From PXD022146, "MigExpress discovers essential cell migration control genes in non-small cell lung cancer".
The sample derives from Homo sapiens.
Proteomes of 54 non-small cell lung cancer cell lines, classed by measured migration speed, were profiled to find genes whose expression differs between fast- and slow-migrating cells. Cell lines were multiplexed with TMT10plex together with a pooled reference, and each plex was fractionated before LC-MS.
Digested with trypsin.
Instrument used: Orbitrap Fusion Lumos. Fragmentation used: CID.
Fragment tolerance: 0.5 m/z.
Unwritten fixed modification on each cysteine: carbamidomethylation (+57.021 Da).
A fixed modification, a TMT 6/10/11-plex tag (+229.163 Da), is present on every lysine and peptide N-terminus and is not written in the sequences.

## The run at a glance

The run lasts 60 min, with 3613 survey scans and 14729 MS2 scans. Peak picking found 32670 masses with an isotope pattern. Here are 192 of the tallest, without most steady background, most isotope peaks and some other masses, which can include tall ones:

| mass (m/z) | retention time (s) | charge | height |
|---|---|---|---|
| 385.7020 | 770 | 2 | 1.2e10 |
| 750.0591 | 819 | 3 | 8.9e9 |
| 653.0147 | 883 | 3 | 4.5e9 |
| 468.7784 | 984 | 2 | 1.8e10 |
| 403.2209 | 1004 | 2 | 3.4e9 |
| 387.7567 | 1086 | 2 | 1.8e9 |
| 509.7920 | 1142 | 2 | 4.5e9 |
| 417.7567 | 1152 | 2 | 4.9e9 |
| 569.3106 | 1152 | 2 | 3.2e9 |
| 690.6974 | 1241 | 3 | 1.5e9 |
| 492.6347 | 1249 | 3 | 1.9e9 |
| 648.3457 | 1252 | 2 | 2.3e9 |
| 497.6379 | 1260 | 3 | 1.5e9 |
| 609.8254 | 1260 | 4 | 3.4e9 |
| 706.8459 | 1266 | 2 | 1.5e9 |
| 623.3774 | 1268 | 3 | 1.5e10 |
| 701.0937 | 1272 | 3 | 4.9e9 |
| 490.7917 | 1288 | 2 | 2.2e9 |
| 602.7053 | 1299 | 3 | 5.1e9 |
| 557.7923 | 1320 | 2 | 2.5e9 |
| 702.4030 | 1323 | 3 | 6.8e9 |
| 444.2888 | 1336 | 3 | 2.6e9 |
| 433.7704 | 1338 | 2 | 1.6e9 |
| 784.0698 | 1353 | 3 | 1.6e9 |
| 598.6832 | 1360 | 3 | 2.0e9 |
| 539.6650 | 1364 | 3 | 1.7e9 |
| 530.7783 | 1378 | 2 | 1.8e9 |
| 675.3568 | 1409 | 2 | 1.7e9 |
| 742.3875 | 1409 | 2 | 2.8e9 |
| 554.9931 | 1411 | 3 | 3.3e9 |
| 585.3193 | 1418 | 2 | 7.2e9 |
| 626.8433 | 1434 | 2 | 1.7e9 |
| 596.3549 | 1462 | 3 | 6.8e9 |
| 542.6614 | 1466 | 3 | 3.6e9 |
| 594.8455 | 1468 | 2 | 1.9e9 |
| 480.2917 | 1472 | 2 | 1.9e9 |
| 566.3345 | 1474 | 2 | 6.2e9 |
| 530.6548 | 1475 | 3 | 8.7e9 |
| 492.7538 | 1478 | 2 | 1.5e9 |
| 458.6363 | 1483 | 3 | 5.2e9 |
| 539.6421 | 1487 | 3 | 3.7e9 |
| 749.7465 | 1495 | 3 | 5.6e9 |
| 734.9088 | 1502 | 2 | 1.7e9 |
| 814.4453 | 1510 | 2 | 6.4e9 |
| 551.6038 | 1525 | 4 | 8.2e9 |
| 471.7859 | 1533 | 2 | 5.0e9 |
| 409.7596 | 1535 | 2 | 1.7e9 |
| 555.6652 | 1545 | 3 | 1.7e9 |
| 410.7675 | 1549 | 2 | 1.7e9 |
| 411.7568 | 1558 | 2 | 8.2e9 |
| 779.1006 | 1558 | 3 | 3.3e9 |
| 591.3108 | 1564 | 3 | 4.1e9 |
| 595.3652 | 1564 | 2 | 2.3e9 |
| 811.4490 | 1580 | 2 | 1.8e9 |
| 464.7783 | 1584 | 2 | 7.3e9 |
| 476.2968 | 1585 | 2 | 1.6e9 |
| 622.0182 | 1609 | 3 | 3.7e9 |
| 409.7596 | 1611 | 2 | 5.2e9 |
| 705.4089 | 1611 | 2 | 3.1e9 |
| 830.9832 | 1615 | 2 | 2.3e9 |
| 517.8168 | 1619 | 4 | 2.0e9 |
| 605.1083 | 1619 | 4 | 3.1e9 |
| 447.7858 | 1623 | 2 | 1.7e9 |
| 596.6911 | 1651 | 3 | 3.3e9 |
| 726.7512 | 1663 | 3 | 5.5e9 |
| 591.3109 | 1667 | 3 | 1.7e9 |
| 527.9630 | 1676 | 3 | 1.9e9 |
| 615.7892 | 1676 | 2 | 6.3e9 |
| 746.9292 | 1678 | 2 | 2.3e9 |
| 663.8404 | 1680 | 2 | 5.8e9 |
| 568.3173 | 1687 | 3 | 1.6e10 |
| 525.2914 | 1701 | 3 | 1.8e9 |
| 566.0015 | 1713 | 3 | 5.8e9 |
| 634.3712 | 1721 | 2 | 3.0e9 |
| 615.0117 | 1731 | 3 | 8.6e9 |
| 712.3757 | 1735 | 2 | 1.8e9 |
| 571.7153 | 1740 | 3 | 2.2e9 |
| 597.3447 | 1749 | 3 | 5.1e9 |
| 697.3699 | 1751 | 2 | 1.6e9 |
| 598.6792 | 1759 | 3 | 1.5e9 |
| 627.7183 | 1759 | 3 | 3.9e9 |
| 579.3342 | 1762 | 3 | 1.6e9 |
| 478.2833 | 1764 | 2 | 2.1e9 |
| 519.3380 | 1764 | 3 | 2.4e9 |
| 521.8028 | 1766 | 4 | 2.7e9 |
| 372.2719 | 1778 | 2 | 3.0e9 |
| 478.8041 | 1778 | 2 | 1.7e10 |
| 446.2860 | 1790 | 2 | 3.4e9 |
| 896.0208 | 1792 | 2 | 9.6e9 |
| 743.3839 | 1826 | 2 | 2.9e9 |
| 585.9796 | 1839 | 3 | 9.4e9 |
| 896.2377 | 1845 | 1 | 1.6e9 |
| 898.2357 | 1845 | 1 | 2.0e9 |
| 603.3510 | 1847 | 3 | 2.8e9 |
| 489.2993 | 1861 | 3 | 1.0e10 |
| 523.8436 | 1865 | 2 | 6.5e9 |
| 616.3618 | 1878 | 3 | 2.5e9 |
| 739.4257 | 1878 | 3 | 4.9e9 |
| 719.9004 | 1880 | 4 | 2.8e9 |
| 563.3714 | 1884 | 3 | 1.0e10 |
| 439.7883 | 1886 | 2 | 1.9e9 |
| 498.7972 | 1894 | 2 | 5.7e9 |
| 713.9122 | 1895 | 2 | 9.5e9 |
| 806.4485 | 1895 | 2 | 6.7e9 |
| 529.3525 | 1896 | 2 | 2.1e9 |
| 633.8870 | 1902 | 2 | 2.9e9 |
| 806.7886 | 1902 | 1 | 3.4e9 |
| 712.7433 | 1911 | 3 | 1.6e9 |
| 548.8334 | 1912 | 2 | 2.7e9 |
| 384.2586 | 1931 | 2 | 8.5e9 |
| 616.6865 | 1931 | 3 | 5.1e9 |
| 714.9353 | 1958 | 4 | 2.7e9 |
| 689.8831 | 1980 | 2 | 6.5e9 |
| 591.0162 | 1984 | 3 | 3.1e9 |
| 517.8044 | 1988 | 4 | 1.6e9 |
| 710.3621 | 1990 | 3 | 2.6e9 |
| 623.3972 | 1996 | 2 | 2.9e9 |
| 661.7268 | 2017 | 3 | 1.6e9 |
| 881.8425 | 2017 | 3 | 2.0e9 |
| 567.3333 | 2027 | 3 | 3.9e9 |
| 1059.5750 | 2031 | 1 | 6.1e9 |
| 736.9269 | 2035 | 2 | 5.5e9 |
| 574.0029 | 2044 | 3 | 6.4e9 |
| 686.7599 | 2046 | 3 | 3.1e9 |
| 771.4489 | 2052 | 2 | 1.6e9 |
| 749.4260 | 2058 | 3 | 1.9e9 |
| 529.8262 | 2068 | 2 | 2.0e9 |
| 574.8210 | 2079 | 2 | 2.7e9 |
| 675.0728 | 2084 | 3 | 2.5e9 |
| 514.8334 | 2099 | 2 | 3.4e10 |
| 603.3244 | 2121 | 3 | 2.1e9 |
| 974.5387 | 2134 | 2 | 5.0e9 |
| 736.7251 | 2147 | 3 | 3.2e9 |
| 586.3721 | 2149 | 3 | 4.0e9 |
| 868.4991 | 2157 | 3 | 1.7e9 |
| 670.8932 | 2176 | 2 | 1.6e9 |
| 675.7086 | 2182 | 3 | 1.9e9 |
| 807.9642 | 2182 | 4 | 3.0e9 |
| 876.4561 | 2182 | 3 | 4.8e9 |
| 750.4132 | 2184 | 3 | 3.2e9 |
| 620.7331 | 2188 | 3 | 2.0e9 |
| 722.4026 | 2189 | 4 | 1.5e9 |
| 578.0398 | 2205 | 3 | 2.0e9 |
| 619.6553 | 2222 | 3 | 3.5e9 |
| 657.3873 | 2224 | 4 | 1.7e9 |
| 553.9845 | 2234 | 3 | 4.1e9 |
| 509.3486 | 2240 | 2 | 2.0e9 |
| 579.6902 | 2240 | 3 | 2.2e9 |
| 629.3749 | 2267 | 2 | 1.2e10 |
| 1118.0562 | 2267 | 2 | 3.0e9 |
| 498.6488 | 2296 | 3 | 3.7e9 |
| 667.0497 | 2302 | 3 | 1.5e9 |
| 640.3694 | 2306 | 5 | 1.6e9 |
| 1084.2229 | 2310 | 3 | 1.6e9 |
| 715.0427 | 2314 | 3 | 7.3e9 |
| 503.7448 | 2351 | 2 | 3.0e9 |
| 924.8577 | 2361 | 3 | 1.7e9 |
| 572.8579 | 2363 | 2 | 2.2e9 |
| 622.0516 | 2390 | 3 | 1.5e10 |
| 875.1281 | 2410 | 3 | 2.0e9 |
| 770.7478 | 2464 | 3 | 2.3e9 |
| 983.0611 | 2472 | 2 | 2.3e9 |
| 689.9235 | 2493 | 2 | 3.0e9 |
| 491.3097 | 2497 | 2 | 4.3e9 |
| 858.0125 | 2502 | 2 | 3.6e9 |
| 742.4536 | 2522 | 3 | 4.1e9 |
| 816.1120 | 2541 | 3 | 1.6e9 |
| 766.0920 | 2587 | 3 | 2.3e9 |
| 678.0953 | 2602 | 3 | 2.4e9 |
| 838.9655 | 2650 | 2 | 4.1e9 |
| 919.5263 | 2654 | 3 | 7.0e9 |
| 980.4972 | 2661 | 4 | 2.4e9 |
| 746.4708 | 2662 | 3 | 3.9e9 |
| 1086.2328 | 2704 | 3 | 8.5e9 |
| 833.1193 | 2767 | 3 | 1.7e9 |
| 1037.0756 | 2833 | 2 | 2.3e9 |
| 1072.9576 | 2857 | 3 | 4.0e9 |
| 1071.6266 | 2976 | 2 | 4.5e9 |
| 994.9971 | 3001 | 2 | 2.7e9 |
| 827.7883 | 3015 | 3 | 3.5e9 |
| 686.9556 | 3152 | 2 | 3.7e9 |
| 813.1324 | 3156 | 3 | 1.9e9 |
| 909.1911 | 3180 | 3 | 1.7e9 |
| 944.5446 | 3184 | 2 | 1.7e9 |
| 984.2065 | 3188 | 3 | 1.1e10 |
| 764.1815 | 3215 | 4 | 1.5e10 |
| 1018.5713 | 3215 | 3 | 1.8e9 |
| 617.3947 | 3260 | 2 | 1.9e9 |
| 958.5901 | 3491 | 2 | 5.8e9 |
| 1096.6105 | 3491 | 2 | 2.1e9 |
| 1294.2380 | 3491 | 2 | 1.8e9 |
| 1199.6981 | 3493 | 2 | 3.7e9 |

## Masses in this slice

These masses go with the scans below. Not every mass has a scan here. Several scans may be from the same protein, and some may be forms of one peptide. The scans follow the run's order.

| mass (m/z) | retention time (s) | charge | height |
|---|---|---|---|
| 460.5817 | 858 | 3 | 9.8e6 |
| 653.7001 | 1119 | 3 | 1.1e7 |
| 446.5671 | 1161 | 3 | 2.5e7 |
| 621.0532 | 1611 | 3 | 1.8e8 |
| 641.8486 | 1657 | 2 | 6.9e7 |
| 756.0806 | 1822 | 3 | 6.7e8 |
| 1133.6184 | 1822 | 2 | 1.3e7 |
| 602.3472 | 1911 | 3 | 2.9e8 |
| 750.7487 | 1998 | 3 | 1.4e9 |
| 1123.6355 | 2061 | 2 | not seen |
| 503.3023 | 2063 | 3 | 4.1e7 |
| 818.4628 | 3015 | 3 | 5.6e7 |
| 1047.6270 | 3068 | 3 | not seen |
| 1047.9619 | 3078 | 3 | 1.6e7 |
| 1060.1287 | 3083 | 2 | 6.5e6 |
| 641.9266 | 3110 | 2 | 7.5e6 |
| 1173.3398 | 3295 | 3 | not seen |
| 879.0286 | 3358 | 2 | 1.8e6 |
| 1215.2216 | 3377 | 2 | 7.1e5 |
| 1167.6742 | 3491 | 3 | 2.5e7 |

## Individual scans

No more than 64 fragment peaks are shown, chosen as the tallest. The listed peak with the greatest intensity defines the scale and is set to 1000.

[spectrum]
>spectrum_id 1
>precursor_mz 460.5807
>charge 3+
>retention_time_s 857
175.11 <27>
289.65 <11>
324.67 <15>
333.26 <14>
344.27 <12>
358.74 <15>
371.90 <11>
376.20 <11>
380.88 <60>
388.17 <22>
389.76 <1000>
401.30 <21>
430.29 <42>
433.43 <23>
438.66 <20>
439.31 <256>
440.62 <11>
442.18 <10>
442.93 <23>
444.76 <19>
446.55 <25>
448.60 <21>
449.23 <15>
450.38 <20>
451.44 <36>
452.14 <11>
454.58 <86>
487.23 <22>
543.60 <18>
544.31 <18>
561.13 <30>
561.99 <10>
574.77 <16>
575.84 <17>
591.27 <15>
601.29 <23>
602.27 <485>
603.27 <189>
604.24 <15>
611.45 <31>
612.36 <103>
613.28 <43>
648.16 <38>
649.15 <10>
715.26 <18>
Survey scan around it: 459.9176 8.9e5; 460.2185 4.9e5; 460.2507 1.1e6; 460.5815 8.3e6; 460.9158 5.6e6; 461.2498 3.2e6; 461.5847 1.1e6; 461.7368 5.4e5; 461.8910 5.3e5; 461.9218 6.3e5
Proposed sequence: SAVDLSCSRR
Estimated confidence: secure
Source protein: Plakophilin-3 (PKP3, Q9Y446)
Assignments: {"175.11": "y1", "388.17": "b2", "389.76": "y6^2+", "454.58": "p-H2O^3+", "487.23": "b3", "561.13": "y4-NH3", "561.99": "y4-NH3 isotope", "602.27": "b4"}

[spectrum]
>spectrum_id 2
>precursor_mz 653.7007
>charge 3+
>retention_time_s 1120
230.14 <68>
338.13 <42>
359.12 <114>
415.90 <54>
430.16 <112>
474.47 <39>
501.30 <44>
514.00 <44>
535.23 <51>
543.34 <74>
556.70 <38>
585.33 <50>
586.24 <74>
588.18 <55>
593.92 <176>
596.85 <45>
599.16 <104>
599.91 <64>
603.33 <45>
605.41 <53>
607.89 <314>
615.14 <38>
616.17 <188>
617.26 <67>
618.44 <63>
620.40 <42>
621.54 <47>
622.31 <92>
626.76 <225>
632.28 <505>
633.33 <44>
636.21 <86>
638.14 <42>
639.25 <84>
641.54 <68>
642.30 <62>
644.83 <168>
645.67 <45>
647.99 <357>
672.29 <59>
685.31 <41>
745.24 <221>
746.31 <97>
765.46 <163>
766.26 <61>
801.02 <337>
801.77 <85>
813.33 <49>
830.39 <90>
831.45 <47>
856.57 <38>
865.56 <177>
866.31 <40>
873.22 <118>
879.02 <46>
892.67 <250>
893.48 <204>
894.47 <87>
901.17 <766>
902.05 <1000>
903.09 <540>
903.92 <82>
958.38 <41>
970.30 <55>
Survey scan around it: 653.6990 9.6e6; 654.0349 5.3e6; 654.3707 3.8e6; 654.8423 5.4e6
Proposed sequence: EAWEQQQGAVAKR
Estimated confidence: secure
Source protein: Nucleolar protein 9 (NOP9, Q86U38)
Assignments: {"359.12": "b1", "415.90": "y6^2+", "430.16": "b2", "501.30": "b6^2+", "586.24": "y3-NH3", "588.18": "a3", "593.92": "b8^2+", "603.33": "y3", "607.89": "y9^2+", "616.17": "b3", "617.26": "b3 isotope", "672.29": "y10^2+", "685.31": "y4-NH3", "745.24": "b4", "746.31": "b4 isotope", "765.46": "y11^2+", "801.02": "y12^2+", "830.39": "y6", "831.45": "y6 isotope", "873.22": "b5", "892.67": "b12^2+"}

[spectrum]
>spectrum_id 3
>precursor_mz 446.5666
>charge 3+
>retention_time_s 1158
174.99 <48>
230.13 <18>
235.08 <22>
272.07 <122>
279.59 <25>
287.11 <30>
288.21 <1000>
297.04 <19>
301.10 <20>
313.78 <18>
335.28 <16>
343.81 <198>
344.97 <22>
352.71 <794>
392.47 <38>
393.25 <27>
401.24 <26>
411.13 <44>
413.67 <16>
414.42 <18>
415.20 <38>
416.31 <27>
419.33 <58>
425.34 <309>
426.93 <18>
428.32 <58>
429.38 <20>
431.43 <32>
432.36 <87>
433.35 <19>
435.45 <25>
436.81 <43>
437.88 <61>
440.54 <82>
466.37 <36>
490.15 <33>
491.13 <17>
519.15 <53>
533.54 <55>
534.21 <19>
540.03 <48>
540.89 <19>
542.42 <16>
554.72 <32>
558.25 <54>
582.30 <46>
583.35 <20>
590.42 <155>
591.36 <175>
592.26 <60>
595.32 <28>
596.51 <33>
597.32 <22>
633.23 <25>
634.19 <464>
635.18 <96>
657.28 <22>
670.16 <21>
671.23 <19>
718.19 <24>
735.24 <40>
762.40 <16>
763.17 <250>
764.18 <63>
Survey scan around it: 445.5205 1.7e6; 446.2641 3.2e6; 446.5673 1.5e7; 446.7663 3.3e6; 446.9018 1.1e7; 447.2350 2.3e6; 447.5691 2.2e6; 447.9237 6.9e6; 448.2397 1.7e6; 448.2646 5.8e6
Proposed sequence: AMSDEFRPR
Estimated confidence: secure
Source protein: Insulin receptor substrate 1 (IRS1, P35568)
Assignments: {"174.99": "y1", "272.07": "y2", "288.21": "y4^2+", "343.81": "y5-H2O^2+", "352.71": "y5^2+", "411.13": "y3-NH3", "440.54": "p-H2O^3+", "582.30": "b8^2+", "634.19": "b4", "635.18": "b4 isotope", "763.17": "b5", "764.18": "b5 isotope"}

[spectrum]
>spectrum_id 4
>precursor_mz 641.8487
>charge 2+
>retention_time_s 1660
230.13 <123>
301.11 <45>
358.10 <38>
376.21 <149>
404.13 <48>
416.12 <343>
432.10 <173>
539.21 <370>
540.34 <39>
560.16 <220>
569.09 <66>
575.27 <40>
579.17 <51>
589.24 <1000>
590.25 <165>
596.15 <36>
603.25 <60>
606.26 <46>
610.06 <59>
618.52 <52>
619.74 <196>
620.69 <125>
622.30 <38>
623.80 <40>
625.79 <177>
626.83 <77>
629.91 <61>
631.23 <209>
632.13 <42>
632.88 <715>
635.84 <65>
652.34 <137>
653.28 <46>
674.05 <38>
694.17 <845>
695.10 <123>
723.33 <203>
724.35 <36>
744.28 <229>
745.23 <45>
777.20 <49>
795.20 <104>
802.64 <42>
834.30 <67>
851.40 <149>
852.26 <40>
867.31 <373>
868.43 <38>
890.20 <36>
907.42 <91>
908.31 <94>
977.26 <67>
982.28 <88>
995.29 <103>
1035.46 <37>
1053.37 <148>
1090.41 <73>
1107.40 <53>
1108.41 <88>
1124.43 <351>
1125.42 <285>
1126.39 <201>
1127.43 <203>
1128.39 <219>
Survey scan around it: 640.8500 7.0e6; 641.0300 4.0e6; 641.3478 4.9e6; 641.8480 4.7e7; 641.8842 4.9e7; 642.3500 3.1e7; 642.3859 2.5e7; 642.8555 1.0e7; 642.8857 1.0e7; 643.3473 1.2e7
Proposed sequence: ADYDTLSLR
Estimated confidence: secure
Source protein: Plakophilin-3 (PKP3, Q9Y446)
Assignments: {"301.11": "b1", "358.10": "y3-NH3", "416.12": "b2", "579.17": "b3", "589.24": "y5", "590.25": "y5 isotope", "632.88": "p-H2O^2+", "694.17": "b4", "695.10": "b4 isotope", "777.20": "b5-H2O", "795.20": "b5", "867.31": "y7", "868.43": "y7 isotope", "890.20": "b6-H2O", "908.31": "b6", "977.26": "b7-H2O", "982.28": "y8", "995.29": "b7", "1090.41": "b8-H2O", "1108.41": "b8"}

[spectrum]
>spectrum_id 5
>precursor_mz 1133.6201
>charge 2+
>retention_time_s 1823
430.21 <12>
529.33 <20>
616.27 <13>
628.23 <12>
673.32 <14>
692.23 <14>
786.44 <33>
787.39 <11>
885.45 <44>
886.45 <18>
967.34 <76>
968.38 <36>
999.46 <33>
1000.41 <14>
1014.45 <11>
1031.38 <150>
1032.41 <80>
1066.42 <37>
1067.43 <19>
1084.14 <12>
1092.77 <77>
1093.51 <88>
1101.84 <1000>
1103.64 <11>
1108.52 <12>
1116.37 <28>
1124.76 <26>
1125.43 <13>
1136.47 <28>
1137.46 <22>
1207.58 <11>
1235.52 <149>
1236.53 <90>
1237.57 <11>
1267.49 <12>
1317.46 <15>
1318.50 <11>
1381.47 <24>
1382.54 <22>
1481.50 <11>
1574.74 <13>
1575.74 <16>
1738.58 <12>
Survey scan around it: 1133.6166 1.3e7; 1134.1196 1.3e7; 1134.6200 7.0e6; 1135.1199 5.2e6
Proposed sequence: TVVSGLVNHVPLEQM[Oxidation]QNR
Estimated confidence: secure
Source protein: Aminoacyl tRNA synthase complex-interacting multifunctional protein 1 (AIMP1, Q12904)
Assignments: {"430.21": "b2", "529.33": "b3", "616.27": "b4", "673.32": "b5", "692.23": "y5", "786.44": "b6", "787.39": "b6 isotope", "885.45": "b7", "886.45": "b7 isotope", "999.46": "b8", "1000.41": "b8 isotope", "1031.38": "y8", "1032.41": "y8 isotope", "1136.47": "b9", "1137.46": "b9 isotope", "1235.52": "b10", "1236.53": "b10 isotope", "1381.47": "y11", "1382.54": "y11 isotope", "1575.74": "y13-H2O"}

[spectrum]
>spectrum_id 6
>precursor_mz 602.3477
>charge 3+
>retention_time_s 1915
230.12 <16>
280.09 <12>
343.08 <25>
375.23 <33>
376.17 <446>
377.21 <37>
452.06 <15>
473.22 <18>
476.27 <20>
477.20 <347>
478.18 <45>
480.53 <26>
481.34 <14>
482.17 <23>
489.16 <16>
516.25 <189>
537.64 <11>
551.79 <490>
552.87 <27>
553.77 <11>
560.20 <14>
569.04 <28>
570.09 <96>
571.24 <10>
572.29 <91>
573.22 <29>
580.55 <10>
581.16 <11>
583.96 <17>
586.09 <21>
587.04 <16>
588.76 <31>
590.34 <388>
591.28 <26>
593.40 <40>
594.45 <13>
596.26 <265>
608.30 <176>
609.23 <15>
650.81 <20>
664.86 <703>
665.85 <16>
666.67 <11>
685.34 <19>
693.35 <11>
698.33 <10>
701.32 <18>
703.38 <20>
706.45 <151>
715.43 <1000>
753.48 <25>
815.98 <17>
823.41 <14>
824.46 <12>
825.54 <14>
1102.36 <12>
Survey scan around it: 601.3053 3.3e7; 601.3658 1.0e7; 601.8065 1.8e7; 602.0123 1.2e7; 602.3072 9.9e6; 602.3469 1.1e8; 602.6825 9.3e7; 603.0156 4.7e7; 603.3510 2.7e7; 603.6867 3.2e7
Proposed sequence: HTAEEYAALLTK
Estimated confidence: probable
Runners-up: QVGFLSLQDDPK (outside chance)
Assignments, assuming the first: {"376.17": "y1", "377.21": "y1 isotope", "477.20": "y2", "478.18": "y2 isotope", "480.53": "b6^2+", "516.25": "b7^2+", "551.79": "b8^2+", "572.29": "y3-H2O", "590.34": "y3", "591.28": "y3 isotope", "596.26": "p-H2O^3+", "608.30": "b9^2+", "664.86": "b10^2+", "703.38": "y4", "706.45": "b11-H2O^2+", "715.43": "b11^2+"}

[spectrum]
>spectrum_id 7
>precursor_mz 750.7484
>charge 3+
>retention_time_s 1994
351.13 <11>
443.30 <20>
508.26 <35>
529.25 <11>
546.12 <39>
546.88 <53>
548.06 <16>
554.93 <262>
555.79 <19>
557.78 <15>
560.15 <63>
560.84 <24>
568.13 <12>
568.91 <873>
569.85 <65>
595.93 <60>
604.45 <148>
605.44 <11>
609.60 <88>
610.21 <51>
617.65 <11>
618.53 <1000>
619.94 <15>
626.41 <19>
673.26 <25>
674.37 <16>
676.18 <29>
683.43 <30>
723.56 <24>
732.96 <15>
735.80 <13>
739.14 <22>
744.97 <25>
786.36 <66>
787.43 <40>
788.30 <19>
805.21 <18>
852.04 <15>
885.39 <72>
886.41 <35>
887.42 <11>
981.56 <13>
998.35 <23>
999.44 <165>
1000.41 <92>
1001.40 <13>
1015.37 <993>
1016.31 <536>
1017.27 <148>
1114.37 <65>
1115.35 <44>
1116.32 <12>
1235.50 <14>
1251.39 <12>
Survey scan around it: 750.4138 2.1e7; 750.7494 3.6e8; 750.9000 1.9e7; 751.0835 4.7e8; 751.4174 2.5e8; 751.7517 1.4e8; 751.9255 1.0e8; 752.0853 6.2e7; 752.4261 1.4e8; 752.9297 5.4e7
Relative to scan 5, this peptide measures about 16.00 Da lighter. Recurring here: scan 5's b5, b6, b7 and b8. Moved by the same mass: scan 5's y5 to 676.18, y8 to 1015.37.
Proposed sequence: TVVSGLVNHVPLEQMQNR
Estimated confidence: secure
Source protein: Aminoacyl tRNA synthase complex-interacting multifunctional protein 1 (AIMP1, Q12904)
Assignments: {"508.26": "y8^2+", "568.91": "b9^2+", "609.60": "b10-H2O^2+ or b10-NH3^2+", "618.53": "b10^2+", "673.26": "b5", "676.18": "y5", "683.43": "y11^2+", "786.36": "b6", "787.43": "b6 isotope", "885.39": "b7", "886.41": "b7 isotope", "998.35": "y8-NH3", "999.44": "b8", "1000.41": "b8 isotope", "1015.37": "y8", "1016.31": "y8 isotope", "1114.37": "y9", "1115.35": "y9 isotope"}

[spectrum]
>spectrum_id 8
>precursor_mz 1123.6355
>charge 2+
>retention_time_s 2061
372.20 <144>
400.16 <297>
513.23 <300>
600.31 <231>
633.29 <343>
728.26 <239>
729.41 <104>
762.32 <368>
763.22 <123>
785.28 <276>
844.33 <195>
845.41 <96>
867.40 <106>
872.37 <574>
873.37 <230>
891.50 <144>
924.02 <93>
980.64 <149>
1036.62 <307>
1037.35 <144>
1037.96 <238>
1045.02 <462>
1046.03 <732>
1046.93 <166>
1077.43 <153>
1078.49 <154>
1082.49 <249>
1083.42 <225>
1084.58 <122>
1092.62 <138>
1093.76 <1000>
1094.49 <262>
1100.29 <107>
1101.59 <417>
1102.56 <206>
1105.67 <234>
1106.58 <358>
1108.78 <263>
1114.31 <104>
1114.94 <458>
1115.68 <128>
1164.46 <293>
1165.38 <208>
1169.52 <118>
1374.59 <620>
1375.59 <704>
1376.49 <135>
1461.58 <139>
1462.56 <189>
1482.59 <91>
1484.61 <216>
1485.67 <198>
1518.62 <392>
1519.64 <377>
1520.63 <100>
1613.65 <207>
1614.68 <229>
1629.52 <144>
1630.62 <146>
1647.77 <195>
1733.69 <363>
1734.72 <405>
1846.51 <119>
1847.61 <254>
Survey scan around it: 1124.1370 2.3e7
Proposed sequence: GLLSQGSPLSWEETKR
Estimated confidence: secure
Source protein: Glutamate--cysteine ligase catalytic subunit (GCLC, P48506)
Assignments: {"372.20": "a2", "400.16": "b2", "513.23": "b3", "600.31": "b4", "633.29": "y3", "728.26": "b5", "729.41": "b5 isotope", "762.32": "y4", "763.22": "y4 isotope", "785.28": "b6", "844.33": "a7", "867.40": "y13^2+", "872.37": "b7", "891.50": "y5", "924.02": "y14^2+", "980.64": "y15^2+", "1036.62": "b15^2+", "1077.43": "y6", "1082.49": "b9", "1114.94": "p-H2O^2+", "1164.46": "y7", "1165.38": "y7 isotope", "1169.52": "b10", "1374.59": "y9", "1461.58": "y10", "1484.61": "b12", "1485.67": "b12 isotope", "1518.62": "y11", "1519.64": "y11 isotope", "1613.65": "b13", "1614.68": "b13 isotope", "1733.69": "y13", "1734.72": "y13 isotope"}

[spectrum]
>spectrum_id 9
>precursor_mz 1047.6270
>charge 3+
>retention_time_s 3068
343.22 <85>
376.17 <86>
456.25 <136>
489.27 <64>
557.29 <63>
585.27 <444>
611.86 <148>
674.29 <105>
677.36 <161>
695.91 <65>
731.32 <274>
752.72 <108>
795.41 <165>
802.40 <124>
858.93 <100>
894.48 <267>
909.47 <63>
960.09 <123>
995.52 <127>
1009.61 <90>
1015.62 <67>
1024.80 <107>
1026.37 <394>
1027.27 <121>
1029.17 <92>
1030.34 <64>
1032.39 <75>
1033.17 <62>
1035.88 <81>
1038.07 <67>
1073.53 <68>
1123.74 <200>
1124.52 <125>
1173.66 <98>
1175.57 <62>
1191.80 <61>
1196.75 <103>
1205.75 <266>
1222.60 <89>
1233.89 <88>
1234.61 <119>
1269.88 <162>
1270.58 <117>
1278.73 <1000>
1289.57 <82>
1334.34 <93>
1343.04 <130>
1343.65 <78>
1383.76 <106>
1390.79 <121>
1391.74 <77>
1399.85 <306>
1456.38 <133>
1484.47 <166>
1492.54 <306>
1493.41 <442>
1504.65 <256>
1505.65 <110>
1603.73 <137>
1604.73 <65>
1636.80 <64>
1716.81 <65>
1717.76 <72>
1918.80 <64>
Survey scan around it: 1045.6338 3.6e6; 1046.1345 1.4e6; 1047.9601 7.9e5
Proposed sequence: LLEPLVTQVTTLVNTNSKGPSNK
Estimated confidence: secure
Source protein: Catenin alpha-1 (CTNNA1, P35221)
Assignments: {"343.22": "b1", "376.17": "y1", "456.25": "b2", "557.29": "a3", "585.27": "b3", "611.86": "b9^2+", "674.29": "y4", "695.91": "y9^2+", "731.32": "y5", "795.41": "b5", "802.40": "y11^2+", "858.93": "y12^2+", "894.48": "b6", "909.47": "y13^2+", "960.09": "y14^2+", "995.52": "b7", "1009.61": "y15^2+", "1073.53": "y16^2+", "1123.74": "b8", "1173.66": "y18^2+", "1175.57": "y7", "1196.75": "b18-H2O^2+", "1205.75": "b18^2+", "1222.60": "b9", "1234.61": "b19^2+", "1269.88": "y20-H2O^2+", "1278.73": "y20^2+", "1289.57": "y8", "1334.34": "y21-H2O^2+", "1343.04": "y21^2+", "1383.76": "b22^2+", "1390.79": "y9", "1391.74": "y9 isotope", "1399.85": "y22^2+", "1504.65": "y10", "1505.65": "y10 isotope", "1603.73": "y11", "1604.73": "y11 isotope", "1636.80": "b13", "1716.81": "y12", "1717.76": "y12 isotope"}

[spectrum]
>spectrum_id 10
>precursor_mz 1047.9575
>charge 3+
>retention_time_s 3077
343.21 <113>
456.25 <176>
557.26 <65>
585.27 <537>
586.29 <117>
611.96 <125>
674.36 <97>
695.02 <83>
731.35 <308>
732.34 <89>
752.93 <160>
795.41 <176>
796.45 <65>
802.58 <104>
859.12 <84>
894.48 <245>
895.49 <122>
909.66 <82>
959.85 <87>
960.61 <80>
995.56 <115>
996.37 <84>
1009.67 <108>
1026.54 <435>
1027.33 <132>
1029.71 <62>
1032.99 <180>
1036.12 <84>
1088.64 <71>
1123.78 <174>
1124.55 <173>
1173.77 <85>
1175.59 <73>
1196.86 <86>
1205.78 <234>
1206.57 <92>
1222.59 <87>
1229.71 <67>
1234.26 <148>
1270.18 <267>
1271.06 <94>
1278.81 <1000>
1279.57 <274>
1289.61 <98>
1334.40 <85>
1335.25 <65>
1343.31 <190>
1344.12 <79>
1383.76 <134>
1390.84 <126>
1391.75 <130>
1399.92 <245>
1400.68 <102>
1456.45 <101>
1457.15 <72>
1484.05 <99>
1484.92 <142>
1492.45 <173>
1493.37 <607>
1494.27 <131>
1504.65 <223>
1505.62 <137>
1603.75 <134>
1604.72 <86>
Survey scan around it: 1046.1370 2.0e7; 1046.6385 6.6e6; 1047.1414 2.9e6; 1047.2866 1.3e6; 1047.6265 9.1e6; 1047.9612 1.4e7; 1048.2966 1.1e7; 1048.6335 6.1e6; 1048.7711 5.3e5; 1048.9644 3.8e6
Proposed sequence: LLEPLVTQVTTLVNTNSKGPSNK as its M+1 isotope
Estimated confidence: probable
Source protein: Catenin alpha-1 (CTNNA1, P35221)
Assignments: {"343.21": "b1", "456.25": "b2", "557.26": "a3", "585.27": "b3", "586.29": "b3 isotope", "611.96": "b9^2+", "674.36": "y4", "731.35": "y5", "732.34": "y5 isotope", "752.93": "y10^2+", "795.41": "b5", "796.45": "b5 isotope", "802.58": "y11^2+", "859.12": "y12^2+", "894.48": "b6", "895.49": "b6 isotope", "909.66": "y13^2+", "959.85": "y14^2+", "995.56": "b7", "996.37": "b7 isotope", "1009.67": "y15^2+", "1088.64": "y6", "1173.77": "y18^2+", "1175.59": "y7", "1196.86": "b18-H2O^2+", "1205.78": "b18^2+", "1222.59": "b9", "1234.26": "b19^2+", "1278.81": "y20^2+", "1289.61": "y8", "1343.31": "y21^2+", "1383.76": "b22^2+", "1390.84": "y9 or y22-H2O^2+", "1399.92": "y22^2+", "1504.65": "y10", "1505.62": "y10 isotope", "1603.75": "y11", "1604.72": "y11 isotope"}

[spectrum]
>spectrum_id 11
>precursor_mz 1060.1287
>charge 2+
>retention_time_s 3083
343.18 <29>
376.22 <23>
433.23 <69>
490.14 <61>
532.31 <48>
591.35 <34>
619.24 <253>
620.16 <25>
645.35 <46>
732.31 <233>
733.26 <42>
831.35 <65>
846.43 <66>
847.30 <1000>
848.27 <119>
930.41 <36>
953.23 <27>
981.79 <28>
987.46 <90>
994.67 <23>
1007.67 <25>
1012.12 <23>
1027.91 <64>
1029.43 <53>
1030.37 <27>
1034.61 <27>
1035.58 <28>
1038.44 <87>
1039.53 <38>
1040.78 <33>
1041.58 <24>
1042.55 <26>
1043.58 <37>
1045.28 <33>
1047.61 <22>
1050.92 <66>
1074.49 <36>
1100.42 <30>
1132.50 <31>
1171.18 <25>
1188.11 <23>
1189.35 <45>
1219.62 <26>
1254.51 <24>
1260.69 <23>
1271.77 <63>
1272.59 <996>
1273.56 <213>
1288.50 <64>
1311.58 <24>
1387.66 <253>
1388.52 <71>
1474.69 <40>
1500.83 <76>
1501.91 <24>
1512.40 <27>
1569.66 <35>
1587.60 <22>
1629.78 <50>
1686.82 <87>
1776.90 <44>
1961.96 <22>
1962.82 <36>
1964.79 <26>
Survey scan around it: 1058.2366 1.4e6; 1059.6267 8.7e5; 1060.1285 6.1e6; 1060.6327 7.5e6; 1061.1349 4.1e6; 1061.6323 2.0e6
Proposed sequence: LFEIDPTSGVVSLVGK
Estimated confidence: secure
Source protein: Protocadherin-7 (PCDH7, O60245)
Assignments: {"343.18": "b1", "376.22": "y1", "433.23": "y2", "490.14": "b2", "532.31": "y3", "591.35": "a3", "619.24": "b3", "620.16": "b3 isotope", "645.35": "y4", "732.31": "y5 or b4", "831.35": "y6", "847.30": "b5", "848.27": "b5 isotope", "930.41": "y7", "987.46": "y8", "1074.49": "y9", "1132.50": "b8", "1189.35": "b9", "1272.59": "y11", "1273.56": "y11 isotope", "1288.50": "b10", "1387.66": "y12 or b11", "1474.69": "b12", "1500.83": "y13", "1501.91": "y13 isotope", "1569.66": "b13-H2O", "1587.60": "b13", "1629.78": "y14", "1686.82": "b14", "1776.90": "y15"}

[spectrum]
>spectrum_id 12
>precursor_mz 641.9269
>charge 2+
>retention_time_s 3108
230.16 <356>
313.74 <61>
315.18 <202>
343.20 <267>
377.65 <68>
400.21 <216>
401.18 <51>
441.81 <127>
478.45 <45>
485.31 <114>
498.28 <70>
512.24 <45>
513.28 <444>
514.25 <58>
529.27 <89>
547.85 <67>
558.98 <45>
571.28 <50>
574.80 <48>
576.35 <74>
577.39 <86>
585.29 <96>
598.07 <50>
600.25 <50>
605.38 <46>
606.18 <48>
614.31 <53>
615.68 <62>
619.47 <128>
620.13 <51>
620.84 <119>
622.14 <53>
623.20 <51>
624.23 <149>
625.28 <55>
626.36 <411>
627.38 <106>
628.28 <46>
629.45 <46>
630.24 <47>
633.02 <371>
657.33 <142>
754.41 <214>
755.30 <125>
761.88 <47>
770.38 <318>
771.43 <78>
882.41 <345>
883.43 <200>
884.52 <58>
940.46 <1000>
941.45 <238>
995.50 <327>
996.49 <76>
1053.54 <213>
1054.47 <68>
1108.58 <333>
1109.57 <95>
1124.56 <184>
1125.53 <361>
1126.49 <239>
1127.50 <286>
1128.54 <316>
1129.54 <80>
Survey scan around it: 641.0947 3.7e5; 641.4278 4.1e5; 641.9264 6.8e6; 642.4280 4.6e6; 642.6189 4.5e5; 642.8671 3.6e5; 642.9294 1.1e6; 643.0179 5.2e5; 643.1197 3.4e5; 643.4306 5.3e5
Proposed sequence: IGILQQLLR
Estimated confidence: secure
Source protein: Tastin (TROAP, Q12815)
Assignments: {"315.18": "a1", "343.20": "b1", "400.21": "b2", "401.18": "y3", "485.31": "a3", "512.24": "y4-NH3", "513.28": "b3", "514.25": "b3 isotope", "529.27": "y4", "626.36": "b4", "627.38": "b4 isotope", "633.02": "p-H2O^2+", "657.33": "y5", "754.41": "b5", "755.30": "b5 isotope", "770.38": "y6", "771.43": "y6 isotope", "882.41": "b6", "940.46": "y8", "941.45": "y8 isotope", "995.50": "b7", "996.49": "b7 isotope", "1108.58": "b8", "1109.57": "b8 isotope"}

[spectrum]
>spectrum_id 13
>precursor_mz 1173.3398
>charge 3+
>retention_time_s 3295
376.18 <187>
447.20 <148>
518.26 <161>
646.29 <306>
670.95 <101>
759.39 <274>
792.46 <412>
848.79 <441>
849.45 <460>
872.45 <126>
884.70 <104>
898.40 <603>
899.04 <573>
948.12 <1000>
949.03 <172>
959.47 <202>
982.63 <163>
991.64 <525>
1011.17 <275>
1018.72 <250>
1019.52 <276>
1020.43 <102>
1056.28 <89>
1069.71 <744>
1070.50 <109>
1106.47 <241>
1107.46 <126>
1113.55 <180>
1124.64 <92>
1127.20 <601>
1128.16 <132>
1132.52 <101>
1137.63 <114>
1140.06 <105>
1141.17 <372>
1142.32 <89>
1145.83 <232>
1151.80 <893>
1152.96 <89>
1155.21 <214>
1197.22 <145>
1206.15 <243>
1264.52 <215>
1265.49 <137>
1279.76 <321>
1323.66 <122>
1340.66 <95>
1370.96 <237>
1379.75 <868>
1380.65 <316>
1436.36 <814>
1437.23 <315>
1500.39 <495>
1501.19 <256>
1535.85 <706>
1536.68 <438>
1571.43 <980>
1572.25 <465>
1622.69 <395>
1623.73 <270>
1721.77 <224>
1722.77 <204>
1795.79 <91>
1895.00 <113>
Proposed sequence: VKAEVQNLGGELVVSGVDSAM[Oxidation]SLIQAAK as its M+1 isotope
Estimated confidence: secure
Source protein: Catenin alpha-1 (CTNNA1, P35221)
Assignments: {"376.18": "y1", "447.20": "y2", "518.26": "y3", "646.29": "y4", "670.95": "b8^2+", "759.39": "y5", "792.46": "b11^2+", "849.45": "b12^2+", "872.45": "y6", "898.40": "b13^2+", "948.12": "b14^2+", "959.47": "y7", "982.63": "b15-H2O^2+", "991.64": "b15^2+", "1011.17": "b16-H2O^2+", "1069.71": "b17^2+", "1106.47": "y8", "1107.46": "y8 isotope", "1113.55": "b6", "1127.20": "b18^2+", "1145.83": "y21^2+", "1197.22": "b20-H2O^2+", "1206.15": "b20^2+", "1264.52": "y10", "1265.49": "y10 isotope", "1279.76": "b21^2+", "1323.66": "b8-NH3 or b22^2+", "1340.66": "b8", "1370.96": "b23-H2O^2+", "1379.75": "y11 or b23^2+", "1436.36": "b24^2+", "1500.39": "b25^2+", "1535.85": "y13 or b26^2+", "1571.43": "b27^2+", "1622.69": "y14", "1623.73": "y14 isotope", "1721.77": "y15", "1722.77": "y15 isotope", "1795.79": "b13", "1895.00": "b14"}

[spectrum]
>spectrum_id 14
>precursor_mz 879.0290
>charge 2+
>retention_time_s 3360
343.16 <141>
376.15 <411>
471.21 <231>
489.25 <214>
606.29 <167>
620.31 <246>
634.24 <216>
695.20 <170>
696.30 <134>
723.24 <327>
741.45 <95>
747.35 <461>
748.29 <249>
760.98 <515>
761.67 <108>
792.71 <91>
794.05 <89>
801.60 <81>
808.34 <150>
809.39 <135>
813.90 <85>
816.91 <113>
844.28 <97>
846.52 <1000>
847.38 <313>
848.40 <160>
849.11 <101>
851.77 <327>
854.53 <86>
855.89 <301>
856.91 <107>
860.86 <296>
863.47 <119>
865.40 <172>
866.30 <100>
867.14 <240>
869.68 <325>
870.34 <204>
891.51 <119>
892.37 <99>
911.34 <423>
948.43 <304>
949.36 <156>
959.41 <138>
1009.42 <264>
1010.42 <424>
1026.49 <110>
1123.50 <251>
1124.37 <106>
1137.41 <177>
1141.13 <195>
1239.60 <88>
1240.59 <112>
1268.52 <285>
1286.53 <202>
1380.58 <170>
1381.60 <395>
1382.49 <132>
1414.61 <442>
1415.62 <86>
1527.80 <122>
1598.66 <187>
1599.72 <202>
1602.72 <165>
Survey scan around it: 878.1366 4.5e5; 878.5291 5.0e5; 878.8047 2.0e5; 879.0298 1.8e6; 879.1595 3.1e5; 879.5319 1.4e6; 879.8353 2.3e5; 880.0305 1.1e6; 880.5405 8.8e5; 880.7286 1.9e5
Proposed sequence: IQYLVYQMLK
Estimated confidence: secure
Source protein: Mitogen-activated protein kinase 13 (MAPK13, O15264)
Assignments: {"343.16": "b1", "376.15": "y1", "471.21": "b2 or y2-H2O", "489.25": "y2", "606.29": "a3", "620.31": "y3", "634.24": "b3", "747.35": "b4", "748.29": "y4", "846.52": "b5", "847.38": "b5 isotope", "869.68": "p-H2O^2+", "911.34": "y5", "1009.42": "b6", "1010.42": "y6", "1123.50": "y7", "1124.37": "y7 isotope", "1137.41": "b7", "1268.52": "b8", "1286.53": "y8", "1381.60": "b9", "1382.49": "b9 isotope", "1414.61": "y9", "1415.62": "y9 isotope"}

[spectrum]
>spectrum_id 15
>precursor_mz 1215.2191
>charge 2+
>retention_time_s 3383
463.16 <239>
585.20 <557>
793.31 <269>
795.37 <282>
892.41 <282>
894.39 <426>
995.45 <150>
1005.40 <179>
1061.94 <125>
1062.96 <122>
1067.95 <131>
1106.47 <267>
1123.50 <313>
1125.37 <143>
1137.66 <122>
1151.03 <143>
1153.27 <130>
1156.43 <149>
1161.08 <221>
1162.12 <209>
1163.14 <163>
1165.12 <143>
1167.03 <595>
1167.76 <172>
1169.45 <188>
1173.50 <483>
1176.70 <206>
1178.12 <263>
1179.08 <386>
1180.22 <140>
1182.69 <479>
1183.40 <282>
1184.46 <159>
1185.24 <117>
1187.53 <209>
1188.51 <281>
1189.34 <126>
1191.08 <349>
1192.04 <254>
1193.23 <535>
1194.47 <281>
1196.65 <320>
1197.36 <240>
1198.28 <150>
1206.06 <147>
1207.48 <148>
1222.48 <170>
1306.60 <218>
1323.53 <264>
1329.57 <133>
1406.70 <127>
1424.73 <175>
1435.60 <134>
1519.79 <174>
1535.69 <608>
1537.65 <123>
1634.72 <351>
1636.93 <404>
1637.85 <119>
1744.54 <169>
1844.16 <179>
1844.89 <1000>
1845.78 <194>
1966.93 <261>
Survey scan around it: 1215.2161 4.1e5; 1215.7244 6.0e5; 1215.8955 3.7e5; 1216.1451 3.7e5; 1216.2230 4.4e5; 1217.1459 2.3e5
Against scan 9, this peptide measures about 711.44 Da lighter. Shared peaks include that scan's b3, b5, b6, b7, b8, b9 and b13. Shifted by that mass: scan 9's y10 to 793.31 (y5 here), y11 to 892.41 (y6 here), y12 to 1005.40 (y7 here).
Proposed sequence: LLEPLVTQVTTLVNTN[Deamidated]SK
Estimated confidence: probable
Runners-up: LLEPLVTQVTTLVN[Deamidated]TNSK (outside chance)
Source protein: Catenin alpha-1 (CTNNA1, P35221)
Assignments, assuming the first: {"463.16": "y2", "585.20": "b3", "793.31": "y5", "795.37": "b5", "892.41": "y6", "894.39": "b6", "995.45": "b7", "1005.40": "y7", "1106.47": "y8 or b8-NH3", "1123.50": "b8", "1206.06": "p-H2O^2+", "1207.48": "y9", "1222.48": "b9", "1306.60": "y10", "1323.53": "b10", "1406.70": "b11-H2O", "1424.73": "b11", "1519.79": "b12-H2O", "1535.69": "y12", "1537.65": "b12", "1634.72": "y13", "1636.93": "b13", "1637.85": "b13 isotope", "1844.89": "y15", "1845.78": "y15 isotope", "1966.93": "b16"}

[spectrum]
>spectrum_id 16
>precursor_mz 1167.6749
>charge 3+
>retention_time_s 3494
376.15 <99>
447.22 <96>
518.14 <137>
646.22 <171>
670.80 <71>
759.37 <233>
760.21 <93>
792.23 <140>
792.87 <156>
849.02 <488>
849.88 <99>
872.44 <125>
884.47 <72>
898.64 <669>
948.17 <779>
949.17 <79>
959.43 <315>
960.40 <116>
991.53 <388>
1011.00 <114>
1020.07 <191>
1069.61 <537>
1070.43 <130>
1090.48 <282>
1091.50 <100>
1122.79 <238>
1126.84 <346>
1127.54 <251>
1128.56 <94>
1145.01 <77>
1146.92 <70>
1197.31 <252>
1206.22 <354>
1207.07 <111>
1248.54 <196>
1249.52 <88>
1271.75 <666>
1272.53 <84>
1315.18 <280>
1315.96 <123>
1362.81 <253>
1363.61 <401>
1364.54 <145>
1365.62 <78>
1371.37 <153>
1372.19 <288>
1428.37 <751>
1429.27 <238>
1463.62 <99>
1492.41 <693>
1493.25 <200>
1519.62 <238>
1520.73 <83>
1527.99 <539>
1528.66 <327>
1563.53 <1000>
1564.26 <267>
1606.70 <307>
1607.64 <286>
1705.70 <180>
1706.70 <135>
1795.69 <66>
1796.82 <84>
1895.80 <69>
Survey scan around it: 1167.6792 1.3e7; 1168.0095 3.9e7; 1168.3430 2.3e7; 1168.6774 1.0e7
Proposed sequence: VKAEVQNLGGELVVSGVDSAMSLIQAAK
Estimated confidence: secure
Source protein: Catenin alpha-1 (CTNNA1, P35221)
Assignments: {"376.15": "y1", "447.22": "y2", "518.14": "y3", "646.22": "y4", "670.80": "b8^2+", "759.37": "y5", "760.21": "y5 isotope", "792.87": "b11^2+", "849.02": "b12^2+", "872.44": "y6", "898.64": "b13^2+", "948.17": "b14^2+", "959.43": "y7", "960.40": "y7 isotope", "991.53": "b15^2+", "1011.00": "b16-H2O^2+", "1020.07": "b16^2+", "1069.61": "b17^2+", "1090.48": "y8", "1091.50": "y8 isotope", "1126.84": "b18^2+", "1197.31": "b20-H2O^2+", "1206.22": "b20^2+", "1248.54": "y10", "1249.52": "y10 isotope", "1271.75": "b21^2+", "1315.18": "b22^2+", "1362.81": "b23-H2O^2+", "1363.61": "y11", "1364.54": "y11 isotope", "1428.37": "b24^2+", "1492.41": "b25^2+", "1519.62": "y13", "1520.73": "y13 isotope", "1527.99": "b26^2+", "1563.53": "b27^2+", "1606.70": "y14", "1607.64": "y14 isotope", "1705.70": "y15", "1706.70": "y15 isotope", "1795.69": "b13", "1796.82": "b13 isotope"}

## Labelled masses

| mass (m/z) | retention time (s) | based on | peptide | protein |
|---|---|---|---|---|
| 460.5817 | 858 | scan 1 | SAVDLSCSRR | PKP3 |
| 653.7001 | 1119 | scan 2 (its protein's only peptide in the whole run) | EAWEQQQGAVAKR | NOP9 (rests on one peptide) |
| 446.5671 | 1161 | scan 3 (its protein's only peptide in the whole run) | AMSDEFRPR | IRS1 (rests on one peptide) |
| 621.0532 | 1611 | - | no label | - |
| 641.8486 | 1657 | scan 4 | ADYDTLSLR | PKP3 |
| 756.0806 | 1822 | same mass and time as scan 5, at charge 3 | TVVSGLVNHVPLEQM[Oxidation]QNR | AIMP1 |
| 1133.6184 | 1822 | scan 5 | TVVSGLVNHVPLEQM[Oxidation]QNR | AIMP1 |
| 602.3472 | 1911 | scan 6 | HTAEEYAALLTK | - |
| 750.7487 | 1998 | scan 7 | TVVSGLVNHVPLEQMQNR | AIMP1 |
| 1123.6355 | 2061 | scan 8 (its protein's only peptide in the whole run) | GLLSQGSPLSWEETKR | GCLC (rests on one peptide) |
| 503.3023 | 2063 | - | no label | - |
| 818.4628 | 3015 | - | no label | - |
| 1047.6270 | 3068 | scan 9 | LLEPLVTQVTTLVNTNSKGPSNK | CTNNA1 |
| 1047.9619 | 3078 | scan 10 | LLEPLVTQVTTLVNTNSKGPSNK as its M+1 isotope | CTNNA1 |
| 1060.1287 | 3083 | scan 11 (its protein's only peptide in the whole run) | LFEIDPTSGVVSLVGK | PCDH7 (rests on one peptide) |
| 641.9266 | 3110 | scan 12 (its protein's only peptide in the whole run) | IGILQQLLR | TROAP (rests on one peptide) |
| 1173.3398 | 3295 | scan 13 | VKAEVQNLGGELVVSGVDSAM[Oxidation]SLIQAAK as its M+1 isotope | CTNNA1 |
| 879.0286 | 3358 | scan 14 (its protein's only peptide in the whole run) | IQYLVYQMLK | MAPK13 (rests on one peptide) |
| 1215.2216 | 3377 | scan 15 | LLEPLVTQVTTLVNTN[Deamidated]SK (site uncertain) | CTNNA1 |
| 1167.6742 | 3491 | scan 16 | VKAEVQNLGGELVVSGVDSAMSLIQAAK | CTNNA1 |

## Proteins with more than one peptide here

- Scans 1 and 4: 2 peptides of Plakophilin-3 (PKP3, Q9Y446). These scans cover residues 123-132 and 174-182 of its 797 residues.
- Scans 9, 10, 13, 15 and 16: 3 peptides of Catenin alpha-1 (CTNNA1, P35221). These scans cover residues 28-50 and 796-823 of its 906 residues.